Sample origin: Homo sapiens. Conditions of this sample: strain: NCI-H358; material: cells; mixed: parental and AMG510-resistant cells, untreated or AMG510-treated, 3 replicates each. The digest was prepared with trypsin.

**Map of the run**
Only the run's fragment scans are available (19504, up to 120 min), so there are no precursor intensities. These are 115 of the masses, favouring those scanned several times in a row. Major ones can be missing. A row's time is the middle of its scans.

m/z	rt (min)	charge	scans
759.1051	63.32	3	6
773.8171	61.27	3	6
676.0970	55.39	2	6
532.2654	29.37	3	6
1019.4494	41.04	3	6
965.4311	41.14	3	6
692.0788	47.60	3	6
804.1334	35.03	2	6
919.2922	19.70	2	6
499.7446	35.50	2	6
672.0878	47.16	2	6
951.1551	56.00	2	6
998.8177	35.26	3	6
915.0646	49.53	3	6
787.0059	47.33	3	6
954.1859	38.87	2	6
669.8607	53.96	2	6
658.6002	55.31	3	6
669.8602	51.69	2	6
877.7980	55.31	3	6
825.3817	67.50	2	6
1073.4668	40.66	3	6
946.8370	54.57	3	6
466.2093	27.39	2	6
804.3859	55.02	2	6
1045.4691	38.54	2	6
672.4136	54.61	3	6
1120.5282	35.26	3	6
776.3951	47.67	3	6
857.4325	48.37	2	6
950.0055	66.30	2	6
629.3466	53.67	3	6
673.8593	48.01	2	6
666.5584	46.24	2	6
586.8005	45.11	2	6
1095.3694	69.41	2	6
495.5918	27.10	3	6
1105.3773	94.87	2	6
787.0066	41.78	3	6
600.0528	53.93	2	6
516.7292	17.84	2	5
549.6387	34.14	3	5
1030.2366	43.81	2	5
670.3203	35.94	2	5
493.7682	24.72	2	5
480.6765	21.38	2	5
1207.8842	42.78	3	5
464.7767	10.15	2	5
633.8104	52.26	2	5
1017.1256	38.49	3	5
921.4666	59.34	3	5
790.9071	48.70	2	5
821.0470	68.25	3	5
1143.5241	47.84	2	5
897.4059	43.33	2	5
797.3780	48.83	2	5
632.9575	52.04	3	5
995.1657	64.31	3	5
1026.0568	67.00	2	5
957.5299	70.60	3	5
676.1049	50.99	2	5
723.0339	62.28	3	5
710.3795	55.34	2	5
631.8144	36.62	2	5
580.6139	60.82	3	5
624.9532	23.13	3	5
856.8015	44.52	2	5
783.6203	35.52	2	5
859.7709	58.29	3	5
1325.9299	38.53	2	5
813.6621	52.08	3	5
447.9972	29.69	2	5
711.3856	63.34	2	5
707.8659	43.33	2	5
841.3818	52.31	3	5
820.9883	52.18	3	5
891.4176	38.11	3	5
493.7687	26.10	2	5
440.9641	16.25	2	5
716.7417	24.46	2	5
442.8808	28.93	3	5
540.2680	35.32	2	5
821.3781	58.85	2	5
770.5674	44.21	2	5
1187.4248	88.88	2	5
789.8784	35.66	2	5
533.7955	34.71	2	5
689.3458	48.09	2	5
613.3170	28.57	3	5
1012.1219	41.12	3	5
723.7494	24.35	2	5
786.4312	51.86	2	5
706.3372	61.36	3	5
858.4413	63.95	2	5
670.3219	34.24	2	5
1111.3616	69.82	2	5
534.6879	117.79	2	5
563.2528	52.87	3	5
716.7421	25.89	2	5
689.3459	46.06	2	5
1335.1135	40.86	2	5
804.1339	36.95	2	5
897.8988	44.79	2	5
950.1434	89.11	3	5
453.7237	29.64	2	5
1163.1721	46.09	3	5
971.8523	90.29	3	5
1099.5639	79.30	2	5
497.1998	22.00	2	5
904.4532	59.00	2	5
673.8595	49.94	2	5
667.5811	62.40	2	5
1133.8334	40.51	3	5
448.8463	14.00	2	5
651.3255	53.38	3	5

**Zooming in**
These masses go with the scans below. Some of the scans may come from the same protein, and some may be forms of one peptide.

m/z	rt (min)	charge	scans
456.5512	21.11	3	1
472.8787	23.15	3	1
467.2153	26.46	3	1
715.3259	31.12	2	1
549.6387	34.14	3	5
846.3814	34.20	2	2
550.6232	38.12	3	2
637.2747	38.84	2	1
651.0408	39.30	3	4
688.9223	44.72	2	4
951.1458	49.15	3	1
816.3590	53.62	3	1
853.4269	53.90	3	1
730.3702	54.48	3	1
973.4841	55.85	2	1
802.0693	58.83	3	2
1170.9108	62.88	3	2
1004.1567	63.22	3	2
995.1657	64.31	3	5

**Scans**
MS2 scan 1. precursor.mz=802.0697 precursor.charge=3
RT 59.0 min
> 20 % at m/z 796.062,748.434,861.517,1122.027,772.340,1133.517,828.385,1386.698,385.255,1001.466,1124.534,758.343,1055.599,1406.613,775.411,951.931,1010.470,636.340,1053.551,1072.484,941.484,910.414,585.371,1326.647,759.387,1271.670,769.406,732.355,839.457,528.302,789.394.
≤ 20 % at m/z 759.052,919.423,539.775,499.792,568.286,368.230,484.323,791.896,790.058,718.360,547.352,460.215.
Fragment matches: 385.255 y3, 484.323 y4, 585.371 y5, 748.434 y6, 861.517 y7, 499.792 y8^2, 1055.599 y9, 528.302 y9^2, 1271.670 y11, 636.340 y11^2, 1386.698 y12, 759.052 y17^3, 919.423 b5, 460.215 b5^2, 1133.517 b7, 1406.613 b10, 772.340 b11^2, 910.414 b13^2, 1010.470 b15^2, 368.230 y3-NH3, 1001.466 b6-NH3, 951.931 b14-H2O^2, 769.406 p-H3PO4^3, 796.062 p-H2O^3, 547.352 int(GGK[TMTpro]), 775.411 int(K[TMTpro]Y[Phospho]V), 759.387 y17^3 isotope
Candidate: [Acetyl]-SGGK[TMTpro]Y[Phospho]VDSEGHLYTVPIR
Chance of being right: 0.99
Could also be: none
From: Caveolin-1 (CAV1, Q03135)

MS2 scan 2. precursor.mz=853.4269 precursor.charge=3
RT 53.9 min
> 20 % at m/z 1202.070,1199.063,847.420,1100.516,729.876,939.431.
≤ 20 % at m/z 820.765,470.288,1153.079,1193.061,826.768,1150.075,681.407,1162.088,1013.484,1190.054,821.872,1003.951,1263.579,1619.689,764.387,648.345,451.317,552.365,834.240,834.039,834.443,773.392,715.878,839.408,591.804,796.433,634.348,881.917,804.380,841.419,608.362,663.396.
Fragment matches: 451.317 y1, 552.365 y2, 681.407 y3, 796.433 y4, 1013.484 y6, 1100.516 y7, 1263.579 y8, 1619.689 y10, 470.288 b3^2, 591.804 b4^2, 648.345 b5^2, 729.876 b6^2, 773.392 b7^2, 881.917 b9^2, 939.431 b10^2, 1003.951 b11^2, 663.396 y3-H2O, 764.387 b7-H2O^2, 820.765 p-H3PO4^3, 847.420 p-H2O^3
Candidate: [TMTpro]-K[TMTpro]SDY[Phospho]LYSC[Carbamidomethyl]GDETK[TMTpro]
Chance of being right: 0.99
Could also be: none
From: Sprouty-related, EVH1 domain-containing protein 1 (SPRED1, Q7Z699)

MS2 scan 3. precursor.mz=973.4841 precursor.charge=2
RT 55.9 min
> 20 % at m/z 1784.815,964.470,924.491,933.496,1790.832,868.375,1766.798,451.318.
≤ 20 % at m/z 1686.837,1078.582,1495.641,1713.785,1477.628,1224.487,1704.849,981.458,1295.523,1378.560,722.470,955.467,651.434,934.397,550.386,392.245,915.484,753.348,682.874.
Fragment matches: 451.318 y1, 550.386 y2, 651.434 y3, 722.470 y4, 1078.582 y6, 392.245 b1, 753.348 b4, 868.375 b5, 981.458 b6, 1224.487 b7, 1295.523 b8, 1495.641 b10, 1378.560 b9-H2O, 1477.628 b10-H2O, 924.491 p-H3PO4^2, 964.470 p-H2O^2
Candidate: [TMTpro]-SSC[Carbamidomethyl]NDLY[Phospho]ATVK[TMTpro]
Chance of being right: 0.99
Could also be: none
From: Phosphoprotein associated with glycosphingolipid-enriched microdomains 1 (PAG1, Q9NWQ8)

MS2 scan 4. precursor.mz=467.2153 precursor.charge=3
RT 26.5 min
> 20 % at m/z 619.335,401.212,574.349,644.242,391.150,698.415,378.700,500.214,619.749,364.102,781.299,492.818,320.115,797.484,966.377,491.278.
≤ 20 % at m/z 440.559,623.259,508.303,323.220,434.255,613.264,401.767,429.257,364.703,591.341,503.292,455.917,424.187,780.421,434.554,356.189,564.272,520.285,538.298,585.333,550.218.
Fragment matches: 401.212 y3, 644.242 y4, 781.299 y5, 391.150 y5^2, 966.377 y7, 434.255 b1, 491.278 b2, 619.335 b3, 378.700 b4^2, 500.214 b5^2, 613.264 b7^2, 591.341 a3, 434.554 p-H3PO4^3
Candidate: [TMTpro]-EGQHY[Phospho]PER
Chance of being right: 0.99
Could also be: none
From: Scaffold attachment factor B1 (SAFB, Q15424)

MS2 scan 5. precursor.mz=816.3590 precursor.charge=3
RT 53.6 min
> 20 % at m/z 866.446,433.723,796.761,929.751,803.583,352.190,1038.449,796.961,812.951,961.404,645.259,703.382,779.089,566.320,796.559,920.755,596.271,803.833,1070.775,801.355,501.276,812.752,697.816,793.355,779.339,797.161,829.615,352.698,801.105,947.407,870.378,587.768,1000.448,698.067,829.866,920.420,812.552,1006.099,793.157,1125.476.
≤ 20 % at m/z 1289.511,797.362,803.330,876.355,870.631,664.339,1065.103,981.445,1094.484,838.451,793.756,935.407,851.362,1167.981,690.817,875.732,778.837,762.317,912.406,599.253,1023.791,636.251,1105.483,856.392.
Fragment matches: no assignments
Candidate: unknown

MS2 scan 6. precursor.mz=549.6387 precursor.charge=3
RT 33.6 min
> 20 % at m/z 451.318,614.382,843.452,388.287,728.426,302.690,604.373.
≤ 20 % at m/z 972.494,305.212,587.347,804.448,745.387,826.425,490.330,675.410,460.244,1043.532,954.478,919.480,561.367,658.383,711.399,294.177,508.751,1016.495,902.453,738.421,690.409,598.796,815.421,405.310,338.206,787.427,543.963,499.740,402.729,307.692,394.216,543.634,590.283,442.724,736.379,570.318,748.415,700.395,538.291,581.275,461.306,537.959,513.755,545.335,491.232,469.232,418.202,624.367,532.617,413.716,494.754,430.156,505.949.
Fragment matches: 451.318 y1, 614.382 y2, 307.692 y2^2, 728.426 y3, 843.452 y4, 972.494 y5, 1043.532 y6, 738.421 y7^2, 604.373 b3, 302.690 b3^2, 675.410 b4, 338.206 b4^2, 804.448 b5, 402.729 b5^2, 919.480 b6, 460.244 b6^2, 598.796 b8^2, 711.399 y3-NH3, 826.425 y4-NH3, 413.716 y4-NH3^2, 954.478 y5-H2O, 513.755 y6-NH3^2, 587.347 b3-NH3, 294.177 b3-NH3^2, 658.383 b4-NH3, 787.427 b5-NH3, 394.216 b5-NH3^2, 902.453 b6-NH3, 1016.495 b7-NH3, 508.751 b7-NH3^2, 590.283 b8-NH3^2, 543.634 p-H2O^3, 543.963 p-NH3^3, 430.156 int(AEDN), 490.330 int(GK[TMTpro]), 561.367 int(GK[TMTpro]A), 690.409 int(GK[TMTpro]AE), 748.415 int(K[TMTpro]AED), 305.212 cleaved tag
Candidate: NGK[TMTpro]AEDNYK[TMTpro]
Chance of being right: 0.99
Could also be: none

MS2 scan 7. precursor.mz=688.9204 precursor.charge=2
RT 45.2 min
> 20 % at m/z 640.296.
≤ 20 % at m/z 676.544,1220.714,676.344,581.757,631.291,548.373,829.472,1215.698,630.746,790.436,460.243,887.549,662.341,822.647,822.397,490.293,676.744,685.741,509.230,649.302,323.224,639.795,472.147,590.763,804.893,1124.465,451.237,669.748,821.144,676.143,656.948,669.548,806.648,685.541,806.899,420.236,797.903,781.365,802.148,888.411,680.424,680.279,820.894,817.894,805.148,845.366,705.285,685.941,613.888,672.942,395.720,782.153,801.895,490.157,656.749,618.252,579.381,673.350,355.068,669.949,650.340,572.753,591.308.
Fragment matches: no assignments
Candidate: no reliable match

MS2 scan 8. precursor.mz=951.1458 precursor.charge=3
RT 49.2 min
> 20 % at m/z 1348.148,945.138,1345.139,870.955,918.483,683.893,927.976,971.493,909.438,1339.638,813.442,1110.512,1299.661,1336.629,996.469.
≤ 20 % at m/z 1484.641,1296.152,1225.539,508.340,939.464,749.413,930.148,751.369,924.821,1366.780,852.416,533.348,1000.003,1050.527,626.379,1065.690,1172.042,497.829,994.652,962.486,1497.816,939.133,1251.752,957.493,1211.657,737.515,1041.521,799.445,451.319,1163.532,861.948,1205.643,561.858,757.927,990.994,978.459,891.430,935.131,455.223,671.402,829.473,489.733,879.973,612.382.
Fragment matches: 451.319 y1, 508.340 y2, 751.369 y3, 852.416 y4, 909.438 y5, 455.223 y5^2, 996.469 y6, 1110.512 y7, 1225.539 y8, 1484.641 y10, 737.515 b1, 994.652 b4, 497.829 b4^2, 1065.690 b5, 533.348 b5^2, 561.858 b6^2, 1251.752 b7, 626.379 b7^2, 1366.780 b8, 683.893 b8^2, 1497.816 b9, 749.413 b9^2, 813.442 b10^2, 870.955 b11^2, 927.976 b12^2, 971.493 b13^2, 1000.003 b14^2, 1050.527 b15^2, 1172.042 b16^2, 891.430 y5-H2O, 978.459 y6-H2O, 489.733 y6-H2O^2, 861.948 b11-H2O^2, 962.486 b13-H2O^2, 990.994 b14-H2O^2, 1041.521 b15-H2O^2, 1163.532 b16-NH3^2, 945.138 p-NH3^3
Candidate: [TMTpro]-K[TMTpro]TGVAGEDMQDNSGTY[Phospho]GK[TMTpro] with an M+1 precursor
Chance of being right: 0.99
Could also be: none
From: Protein kinase C delta type (PRKCD, Q05655)

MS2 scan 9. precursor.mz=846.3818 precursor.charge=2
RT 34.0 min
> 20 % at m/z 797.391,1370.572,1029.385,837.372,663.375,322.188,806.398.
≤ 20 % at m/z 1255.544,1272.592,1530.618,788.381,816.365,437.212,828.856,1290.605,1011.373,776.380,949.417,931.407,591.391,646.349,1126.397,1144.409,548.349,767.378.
Fragment matches: 322.188 y2, 437.212 y3, 1029.385 y7, 1144.409 y8, 548.349 b2, 663.375 b3, 1255.544 b7, 1370.572 b8, 1011.373 y7-H2O, 1126.397 y8-H2O, 646.349 b3-NH3, 797.391 p-H3PO4^2, 837.372 p-H2O^2
Candidate: [TMTpro]-SRDPHY[Phospho]DDFR
Chance of being right: 0.90
Could also be: none
From: Lipolysis-stimulated lipoprotein receptor (LSR, Q86X29)

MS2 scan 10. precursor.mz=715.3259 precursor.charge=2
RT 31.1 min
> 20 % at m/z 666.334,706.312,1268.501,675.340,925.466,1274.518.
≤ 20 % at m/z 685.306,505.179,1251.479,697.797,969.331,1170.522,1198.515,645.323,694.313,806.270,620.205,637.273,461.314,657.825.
Fragment matches: 505.179 y3, 620.205 y4, 806.270 y6, 969.331 y7, 461.314 b1, 925.466 b5, 666.334 p-H3PO4^2, 706.312 p-H2O^2
Candidate: [TMTpro]-RYGEDY[Phospho]SR
Chance of being right: 0.98
Could also be: none
From: Epsin-3 (EPN3, Q9H201)

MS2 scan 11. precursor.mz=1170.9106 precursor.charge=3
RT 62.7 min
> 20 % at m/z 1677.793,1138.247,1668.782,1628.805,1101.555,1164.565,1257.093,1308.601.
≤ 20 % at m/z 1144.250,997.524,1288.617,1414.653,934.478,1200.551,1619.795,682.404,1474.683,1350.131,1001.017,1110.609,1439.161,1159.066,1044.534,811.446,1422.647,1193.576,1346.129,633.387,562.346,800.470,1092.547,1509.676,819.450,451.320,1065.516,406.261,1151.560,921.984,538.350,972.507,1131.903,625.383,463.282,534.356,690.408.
Fragment matches: 451.320 y1, 538.350 y2, 625.383 y3, 682.404 y4, 811.446 y5, 997.524 y6, 1110.609 y7, 800.470 y9^2, 921.984 y10^2, 972.507 y11^2, 1001.017 y12^2, 1044.534 y13^2, 1101.555 y14^2, 1159.066 y15^2, 1288.617 y17^2, 1346.129 y18^2, 1439.161 y20^2, 1474.683 y21^2, 406.261 b1, 463.282 b2, 562.346 b3, 633.387 b4, 690.408 b5, 819.450 b6, 934.478 b7, 1065.516 b8, 1193.576 b9, 1308.601 b10, 1422.647 b11, 1509.676 b12, 1200.551 b17^2, 1257.093 b18^2, 1350.131 b19^2, 1414.653 b20^2, 1092.547 y14-H2O^2, 534.356 a3, 1164.565 p-H2O^3
Candidate: [TMTpro]-TGVAGEDMQDNSGTY[Phospho]GK[TMTpro]IWEGSSK[TMTpro] with an M+1 precursor
Chance of being right: 0.99
Could also be: none
From: Protein kinase C delta type (PRKCD, Q05655)

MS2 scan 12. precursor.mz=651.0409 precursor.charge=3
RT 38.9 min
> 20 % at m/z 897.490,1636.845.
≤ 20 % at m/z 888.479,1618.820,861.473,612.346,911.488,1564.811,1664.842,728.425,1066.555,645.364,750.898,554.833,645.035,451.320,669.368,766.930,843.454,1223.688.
Compared with scan 6, the neutral mass is about 304.21 Da heavier. Recurring here: scan 6's y1, y3 and y4. Shifted by that mass, divided by the ion's charge: scan 6's b5^2 to 554.833, b6 to 1223.688, b6^2 to 612.346, b8^2 to 750.898.
Fragment matches: 451.320 y1, 728.425 y3, 843.454 y4, 766.930 y8^2, 554.833 b5^2, 1223.688 b6, 612.346 b6^2, 669.368 b7^2, 750.898 b8^2, 645.035 p-H2O^3, 645.364 p-NH3^3
Candidate: [TMTpro]-NGK[TMTpro]AEDNYK[TMTpro]
Chance of being right: 0.90
Could also be: none

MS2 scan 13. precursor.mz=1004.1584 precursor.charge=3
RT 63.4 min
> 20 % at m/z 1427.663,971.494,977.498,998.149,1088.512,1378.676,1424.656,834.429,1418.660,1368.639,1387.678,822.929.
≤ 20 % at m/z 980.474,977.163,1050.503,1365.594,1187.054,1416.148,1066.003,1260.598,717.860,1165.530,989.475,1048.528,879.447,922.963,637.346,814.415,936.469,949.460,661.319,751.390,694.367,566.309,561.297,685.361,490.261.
Fragment matches: 490.261 y4, 561.297 y5, 834.429 y8, 949.460 y9, 1050.503 y10, 1165.530 y11, 661.319 y12^2, 717.860 y13^2, 822.929 y15^2, 1066.003 y19^2, 1187.054 y22^2, 566.309 b3, 637.346 b4, 694.367 b5, 751.390 b6, 879.447 b7, 936.469 b8, 1365.594 b11, 922.963 b15^2, 980.474 b16^2, 1088.512 b18^2, 1260.598 b22^2, 1368.639 b24^2, 814.415 y15-NH3^2, 998.149 p-NH3^3
Candidate: [TMTpro]-SSSAGGQGSY[Phospho]VPLLRDTDSSVASEVR with an M+1 precursor
Chance of being right: 0.99
Could also be: none
From: Lipolysis-stimulated lipoprotein receptor (LSR, Q86X29)

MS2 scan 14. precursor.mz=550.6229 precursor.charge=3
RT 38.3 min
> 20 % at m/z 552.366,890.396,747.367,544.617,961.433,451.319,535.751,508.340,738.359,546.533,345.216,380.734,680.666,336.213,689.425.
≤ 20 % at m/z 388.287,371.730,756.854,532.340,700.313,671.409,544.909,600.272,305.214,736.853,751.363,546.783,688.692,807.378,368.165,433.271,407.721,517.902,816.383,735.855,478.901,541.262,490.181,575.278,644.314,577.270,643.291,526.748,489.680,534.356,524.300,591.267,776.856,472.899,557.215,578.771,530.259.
Fragment matches: 451.319 y1, 552.366 y2, 689.425 y3, 345.216 y3^2, 380.734 y4^2, 433.271 b1, 532.340 b2, 890.396 b4, 961.433 b5, 600.272 b7^2, 534.356 y2-H2O, 671.409 y3-H2O, 336.213 y3-H2O^2, 371.730 y4-H2O^2, 591.267 b7-H2O^2, 747.367 a3, 544.617 p-H2O^3, 305.214 cleaved tag
Candidate: [TMTpro]-QVY[Phospho]DAHTK[TMTpro]
Chance of being right: 0.99
Could also be: none
From: Caveolin-1 (CAV1, Q03135)

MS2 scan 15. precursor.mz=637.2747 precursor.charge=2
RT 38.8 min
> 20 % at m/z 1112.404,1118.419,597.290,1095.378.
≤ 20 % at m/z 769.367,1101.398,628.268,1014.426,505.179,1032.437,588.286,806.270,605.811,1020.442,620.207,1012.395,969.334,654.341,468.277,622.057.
Relative to scan 10, the neutral mass is about 156.10 Da lighter. Shared peaks include that scan's y3, y4 and y6. Moved by the same mass: scan 10's b5 to 769.367 (b4 here).
Fragment matches: 505.179 y3, 620.207 y4, 806.270 y6, 468.277 b1, 654.341 b3, 769.367 b4, 1012.395 b5, 588.286 p-H3PO4^2, 628.268 p-H2O^2
Candidate: [TMTpro]-YGEDY[Phospho]SR
Chance of being right: 0.99
Could also be: none
From: Epsin-3 (EPN3, Q9H201)

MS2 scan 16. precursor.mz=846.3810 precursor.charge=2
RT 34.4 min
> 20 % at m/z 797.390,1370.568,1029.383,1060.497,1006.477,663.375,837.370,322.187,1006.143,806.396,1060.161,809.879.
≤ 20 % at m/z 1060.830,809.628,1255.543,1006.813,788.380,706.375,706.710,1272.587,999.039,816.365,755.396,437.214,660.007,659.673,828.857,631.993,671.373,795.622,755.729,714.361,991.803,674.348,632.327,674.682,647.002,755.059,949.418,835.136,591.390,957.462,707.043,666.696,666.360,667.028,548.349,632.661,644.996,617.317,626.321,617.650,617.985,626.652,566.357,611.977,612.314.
The same precursor as scan 9 and at about the same time. Shared peaks include that scan's b2, b3, b7, b8, y2, y3 and y7.
Fragment matches: 322.187 y2, 437.214 y3, 1029.383 y7, 548.349 b2, 663.375 b3, 1255.543 b7, 1370.568 b8, 797.390 p-H3PO4^2, 837.370 p-H2O^2
Candidate: [TMTpro]-SRDPHY[Phospho]DDFR
Chance of being right: 0.90
Could also be: none
From: Lipolysis-stimulated lipoprotein receptor (LSR, Q86X29)

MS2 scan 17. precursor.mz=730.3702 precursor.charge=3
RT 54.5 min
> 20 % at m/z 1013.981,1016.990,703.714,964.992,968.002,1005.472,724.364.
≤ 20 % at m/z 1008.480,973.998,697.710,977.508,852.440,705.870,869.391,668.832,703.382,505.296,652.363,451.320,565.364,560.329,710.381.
Fragment matches: 451.320 y1, 565.364 y2, 668.832 y8^2, 505.296 b2, 652.363 b3, 852.440 b5, 869.391 b12^2, 724.364 p-NH3^3
Candidate: [TMTpro]-AEFAEY[Phospho]ASVDRNK[TMTpro] with an M+1 precursor
Chance of being right: 0.80
Could also be: [TMTpro]-AEFAEYAS[Phospho]VDRNK[TMTpro] with an M+1 precursor - 0.05
From: Phosphoprotein associated with glycosphingolipid-enriched microdomains 1 (PAG1, Q9NWQ8)

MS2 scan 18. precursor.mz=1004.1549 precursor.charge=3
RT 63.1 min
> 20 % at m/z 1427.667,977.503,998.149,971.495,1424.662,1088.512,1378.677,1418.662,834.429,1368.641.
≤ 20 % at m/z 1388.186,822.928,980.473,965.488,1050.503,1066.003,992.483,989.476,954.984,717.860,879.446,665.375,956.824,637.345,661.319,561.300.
Fragment matches: 561.300 y5, 834.429 y8, 1050.503 y10, 661.319 y12^2, 717.860 y13^2, 822.928 y15^2, 1066.003 y19^2, 637.345 b4, 879.446 b7, 980.473 b16^2, 1088.512 b18^2, 1368.641 b24^2, 998.149 p-NH3^3
Candidate: [TMTpro]-SSSAGGQGSY[Phospho]VPLLRDTDSSVASEVR with an M+1 precursor
Chance of being right: 0.90
Could also be: none
From: Lipolysis-stimulated lipoprotein receptor (LSR, Q86X29)

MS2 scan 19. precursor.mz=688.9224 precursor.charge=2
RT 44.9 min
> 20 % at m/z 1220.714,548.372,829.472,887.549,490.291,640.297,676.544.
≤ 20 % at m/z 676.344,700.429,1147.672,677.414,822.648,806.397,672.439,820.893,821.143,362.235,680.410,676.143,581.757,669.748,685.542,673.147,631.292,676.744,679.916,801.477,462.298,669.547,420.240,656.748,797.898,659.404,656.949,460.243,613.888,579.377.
Fragment matches: 548.372 y2, 677.414 y3, 887.549 y5, 362.235 b1, 490.291 b2, 700.429 b4, 829.472 b5, 659.404 y3-H2O, 462.298 a2, 672.439 a4, 801.477 a5, 679.916 p-H2O^2, 680.410 p-NH3^2
Candidate: [TMTpro]-GQPLEPK[TMTpro]
Chance of being right: 0.60
Could also be: none

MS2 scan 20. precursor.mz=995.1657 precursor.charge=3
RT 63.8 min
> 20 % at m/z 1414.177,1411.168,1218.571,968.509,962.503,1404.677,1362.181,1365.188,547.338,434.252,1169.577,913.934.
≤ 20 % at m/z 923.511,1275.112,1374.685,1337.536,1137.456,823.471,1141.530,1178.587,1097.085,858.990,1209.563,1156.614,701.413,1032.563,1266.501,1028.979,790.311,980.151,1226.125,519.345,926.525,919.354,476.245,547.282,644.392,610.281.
Fragment matches: 476.245 y4, 547.282 y5, 790.311 y6, 919.354 y7, 1137.456 y9, 1266.501 y10, 1337.536 y11, 913.934 y13^2, 1028.979 y15^2, 1141.530 y17^2, 1218.571 y19^2, 1275.112 y20^2, 434.252 b1, 547.338 b2, 644.392 b3, 701.413 b4, 926.525 b6, 1156.614 b8, 823.471 b10^2, 858.990 b11^2, 923.511 b12^2, 1032.563 b14^2, 1097.085 b15^2, 1404.677 b20^2, 1209.563 y19-H2O^2, 519.345 a2, 610.281 int(PGPQTE)
Candidate: [TMTpro]-ELPGPQTEGK[TMTpro]AEFAEY[Phospho]ASVDR with an M+1 precursor
Chance of being right: 0.99
Could also be: none
From: Phosphoprotein associated with glycosphingolipid-enriched microdomains 1 (PAG1, Q9NWQ8)

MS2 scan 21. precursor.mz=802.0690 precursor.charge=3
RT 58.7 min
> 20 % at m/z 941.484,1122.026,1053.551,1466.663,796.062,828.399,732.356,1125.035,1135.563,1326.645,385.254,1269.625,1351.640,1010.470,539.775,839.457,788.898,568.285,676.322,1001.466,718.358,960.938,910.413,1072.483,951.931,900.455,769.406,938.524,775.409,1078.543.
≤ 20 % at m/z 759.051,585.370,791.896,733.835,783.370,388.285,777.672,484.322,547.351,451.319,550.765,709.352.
Same precursor as scan 1 and at about the same time. A modification may sit on another residue here, which would move the fragments between the two sites. The peaks in common include scan 1's b13^2, b15^2, y3, y4, y5 and y17^3.
Fragment matches: 385.254 y3, 484.322 y4, 585.370 y5, 828.399 y6, 941.484 y7, 1078.543 y8, 539.775 y8^2, 1135.563 y9, 568.285 y9^2, 1351.640 y11, 676.322 y11^2, 1466.663 y12, 733.835 y12^2, 783.370 y13^2, 759.051 y17^3, 839.457 b5, 938.524 b6, 1053.551 b7, 1269.625 b9, 1326.645 b10, 732.356 b11^2, 788.898 b12^2, 910.413 b13^2, 960.938 b14^2, 1010.470 b15^2, 951.931 b14-H2O^2, 1001.466 b15-H2O^2, 769.406 p-H3PO4^3, 796.062 p-H2O^3, 547.351 int(GGK[TMTpro])
Candidate: [Acetyl]-SGGK[TMTpro]YVDSEGHLY[Phospho]TVPIR
Chance of being right: 0.99
Could also be: none
From: Caveolin-1 (CAV1, Q03135)

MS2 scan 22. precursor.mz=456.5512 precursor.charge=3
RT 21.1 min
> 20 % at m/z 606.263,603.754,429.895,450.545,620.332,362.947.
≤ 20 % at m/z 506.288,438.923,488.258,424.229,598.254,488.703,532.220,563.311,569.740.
Fragment matches: 488.703 y9^2, 506.288 b3, 563.311 b4, 620.332 b5, 488.258 y4-NH3, 450.545 p-H2O^3
Candidate: [TMTpro]-SGGGGY[Phospho]SSRR
Chance of being right: 0.80
Could also be: none
From: Serine/arginine-rich splicing factor 6 (SRSF6, Q13247), if the peptide is right

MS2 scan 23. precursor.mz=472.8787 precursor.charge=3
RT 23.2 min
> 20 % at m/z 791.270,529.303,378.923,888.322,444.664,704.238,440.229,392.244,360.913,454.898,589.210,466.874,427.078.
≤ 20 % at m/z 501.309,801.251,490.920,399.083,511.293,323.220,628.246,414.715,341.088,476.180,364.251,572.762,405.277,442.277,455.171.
Fragment matches: 589.210 y4, 704.238 y5, 791.270 y6, 888.322 y7, 444.664 y7^2, 392.244 b1, 529.303 b2, 414.715 b5^2, 511.293 b2-H2O, 364.251 a1, 501.309 a2, 466.874 p-H2O^3
Candidate: [TMTpro]-SHPSDGY[Phospho]NR
Chance of being right: 0.99
Could also be: none
From: Periphilin-1 (PPHLN1, Q8NEY8)

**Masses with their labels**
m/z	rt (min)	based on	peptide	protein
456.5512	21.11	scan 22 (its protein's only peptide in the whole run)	[TMTpro]-SGGGGY[Phospho]SSRR (uncertain)	SRSF6, if the peptide is right (rests on one peptide)
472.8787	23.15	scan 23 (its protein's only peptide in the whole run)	[TMTpro]-SHPSDGY[Phospho]NR	PPHLN1 (rests on one peptide)
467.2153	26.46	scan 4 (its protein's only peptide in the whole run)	[TMTpro]-EGQHY[Phospho]PER	SAFB (rests on one peptide)
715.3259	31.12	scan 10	[TMTpro]-RYGEDY[Phospho]SR	EPN3
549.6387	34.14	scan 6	NGK[TMTpro]AEDNYK[TMTpro]	-
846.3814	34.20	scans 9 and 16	[TMTpro]-SRDPHY[Phospho]DDFR	LSR
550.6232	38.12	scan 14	[TMTpro]-QVY[Phospho]DAHTK[TMTpro]	CAV1
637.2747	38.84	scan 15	[TMTpro]-YGEDY[Phospho]SR	EPN3
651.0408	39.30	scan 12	[TMTpro]-NGK[TMTpro]AEDNYK[TMTpro]	-
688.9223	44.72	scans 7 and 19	[TMTpro]-GQPLEPK[TMTpro] (uncertain)	-
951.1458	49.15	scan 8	[TMTpro]-K[TMTpro]TGVAGEDMQDNSGTY[Phospho]GK[TMTpro] with an M+1 precursor	PRKCD
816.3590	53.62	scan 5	unassigned	-
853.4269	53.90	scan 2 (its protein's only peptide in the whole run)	[TMTpro]-K[TMTpro]SDY[Phospho]LYSC[Carbamidomethyl]GDETK[TMTpro]	SPRED1 (rests on one peptide)
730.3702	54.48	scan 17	[TMTpro]-AEFAEY[Phospho]ASVDRNK[TMTpro] with an M+1 precursor (site uncertain)	PAG1
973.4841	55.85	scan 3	[TMTpro]-SSC[Carbamidomethyl]NDLY[Phospho]ATVK[TMTpro]	PAG1
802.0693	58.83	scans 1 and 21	[Acetyl]-SGGK[TMTpro]YVDSEGHLY[Phospho]TVPIR	CAV1
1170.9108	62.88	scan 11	[TMTpro]-TGVAGEDMQDNSGTY[Phospho]GK[TMTpro]IWEGSSK[TMTpro] with an M+1 precursor	PRKCD
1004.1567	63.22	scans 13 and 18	[TMTpro]-SSSAGGQGSY[Phospho]VPLLRDTDSSVASEVR with an M+1 precursor	LSR
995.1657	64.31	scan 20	[TMTpro]-ELPGPQTEGK[TMTpro]AEFAEY[Phospho]ASVDR with an M+1 precursor	PAG1

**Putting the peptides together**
- Scans 1, 14 and 21: 2 peptides of Caveolin-1 (CAV1, Q03135). These scans cover residues 2-19 and 40-47 of its 178 residues.
- Scans 3, 17 and 20: 3 peptides of Phosphoprotein associated with glycosphingolipid-enriched microdomains 1 (PAG1, Q9NWQ8). These scans cover residues 212-234 and 353-363 of its 432 residues.
- Scans 8 and 11: 2 peptides of Protein kinase C delta type (PRKCD, Q05655). These scans cover residues 319-343 of its 676 residues.
- Scans 9, 13, 16 and 18: 2 peptides of Lipolysis-stimulated lipoprotein receptor (LSR, Q86X29). These scans cover residues 363-388 and 546-555 of its 649 residues.
- Scans 10 and 15: 2 peptides of Epsin-3 (EPN3, Q9H201). These scans cover residues 171-178 of its 632 residues.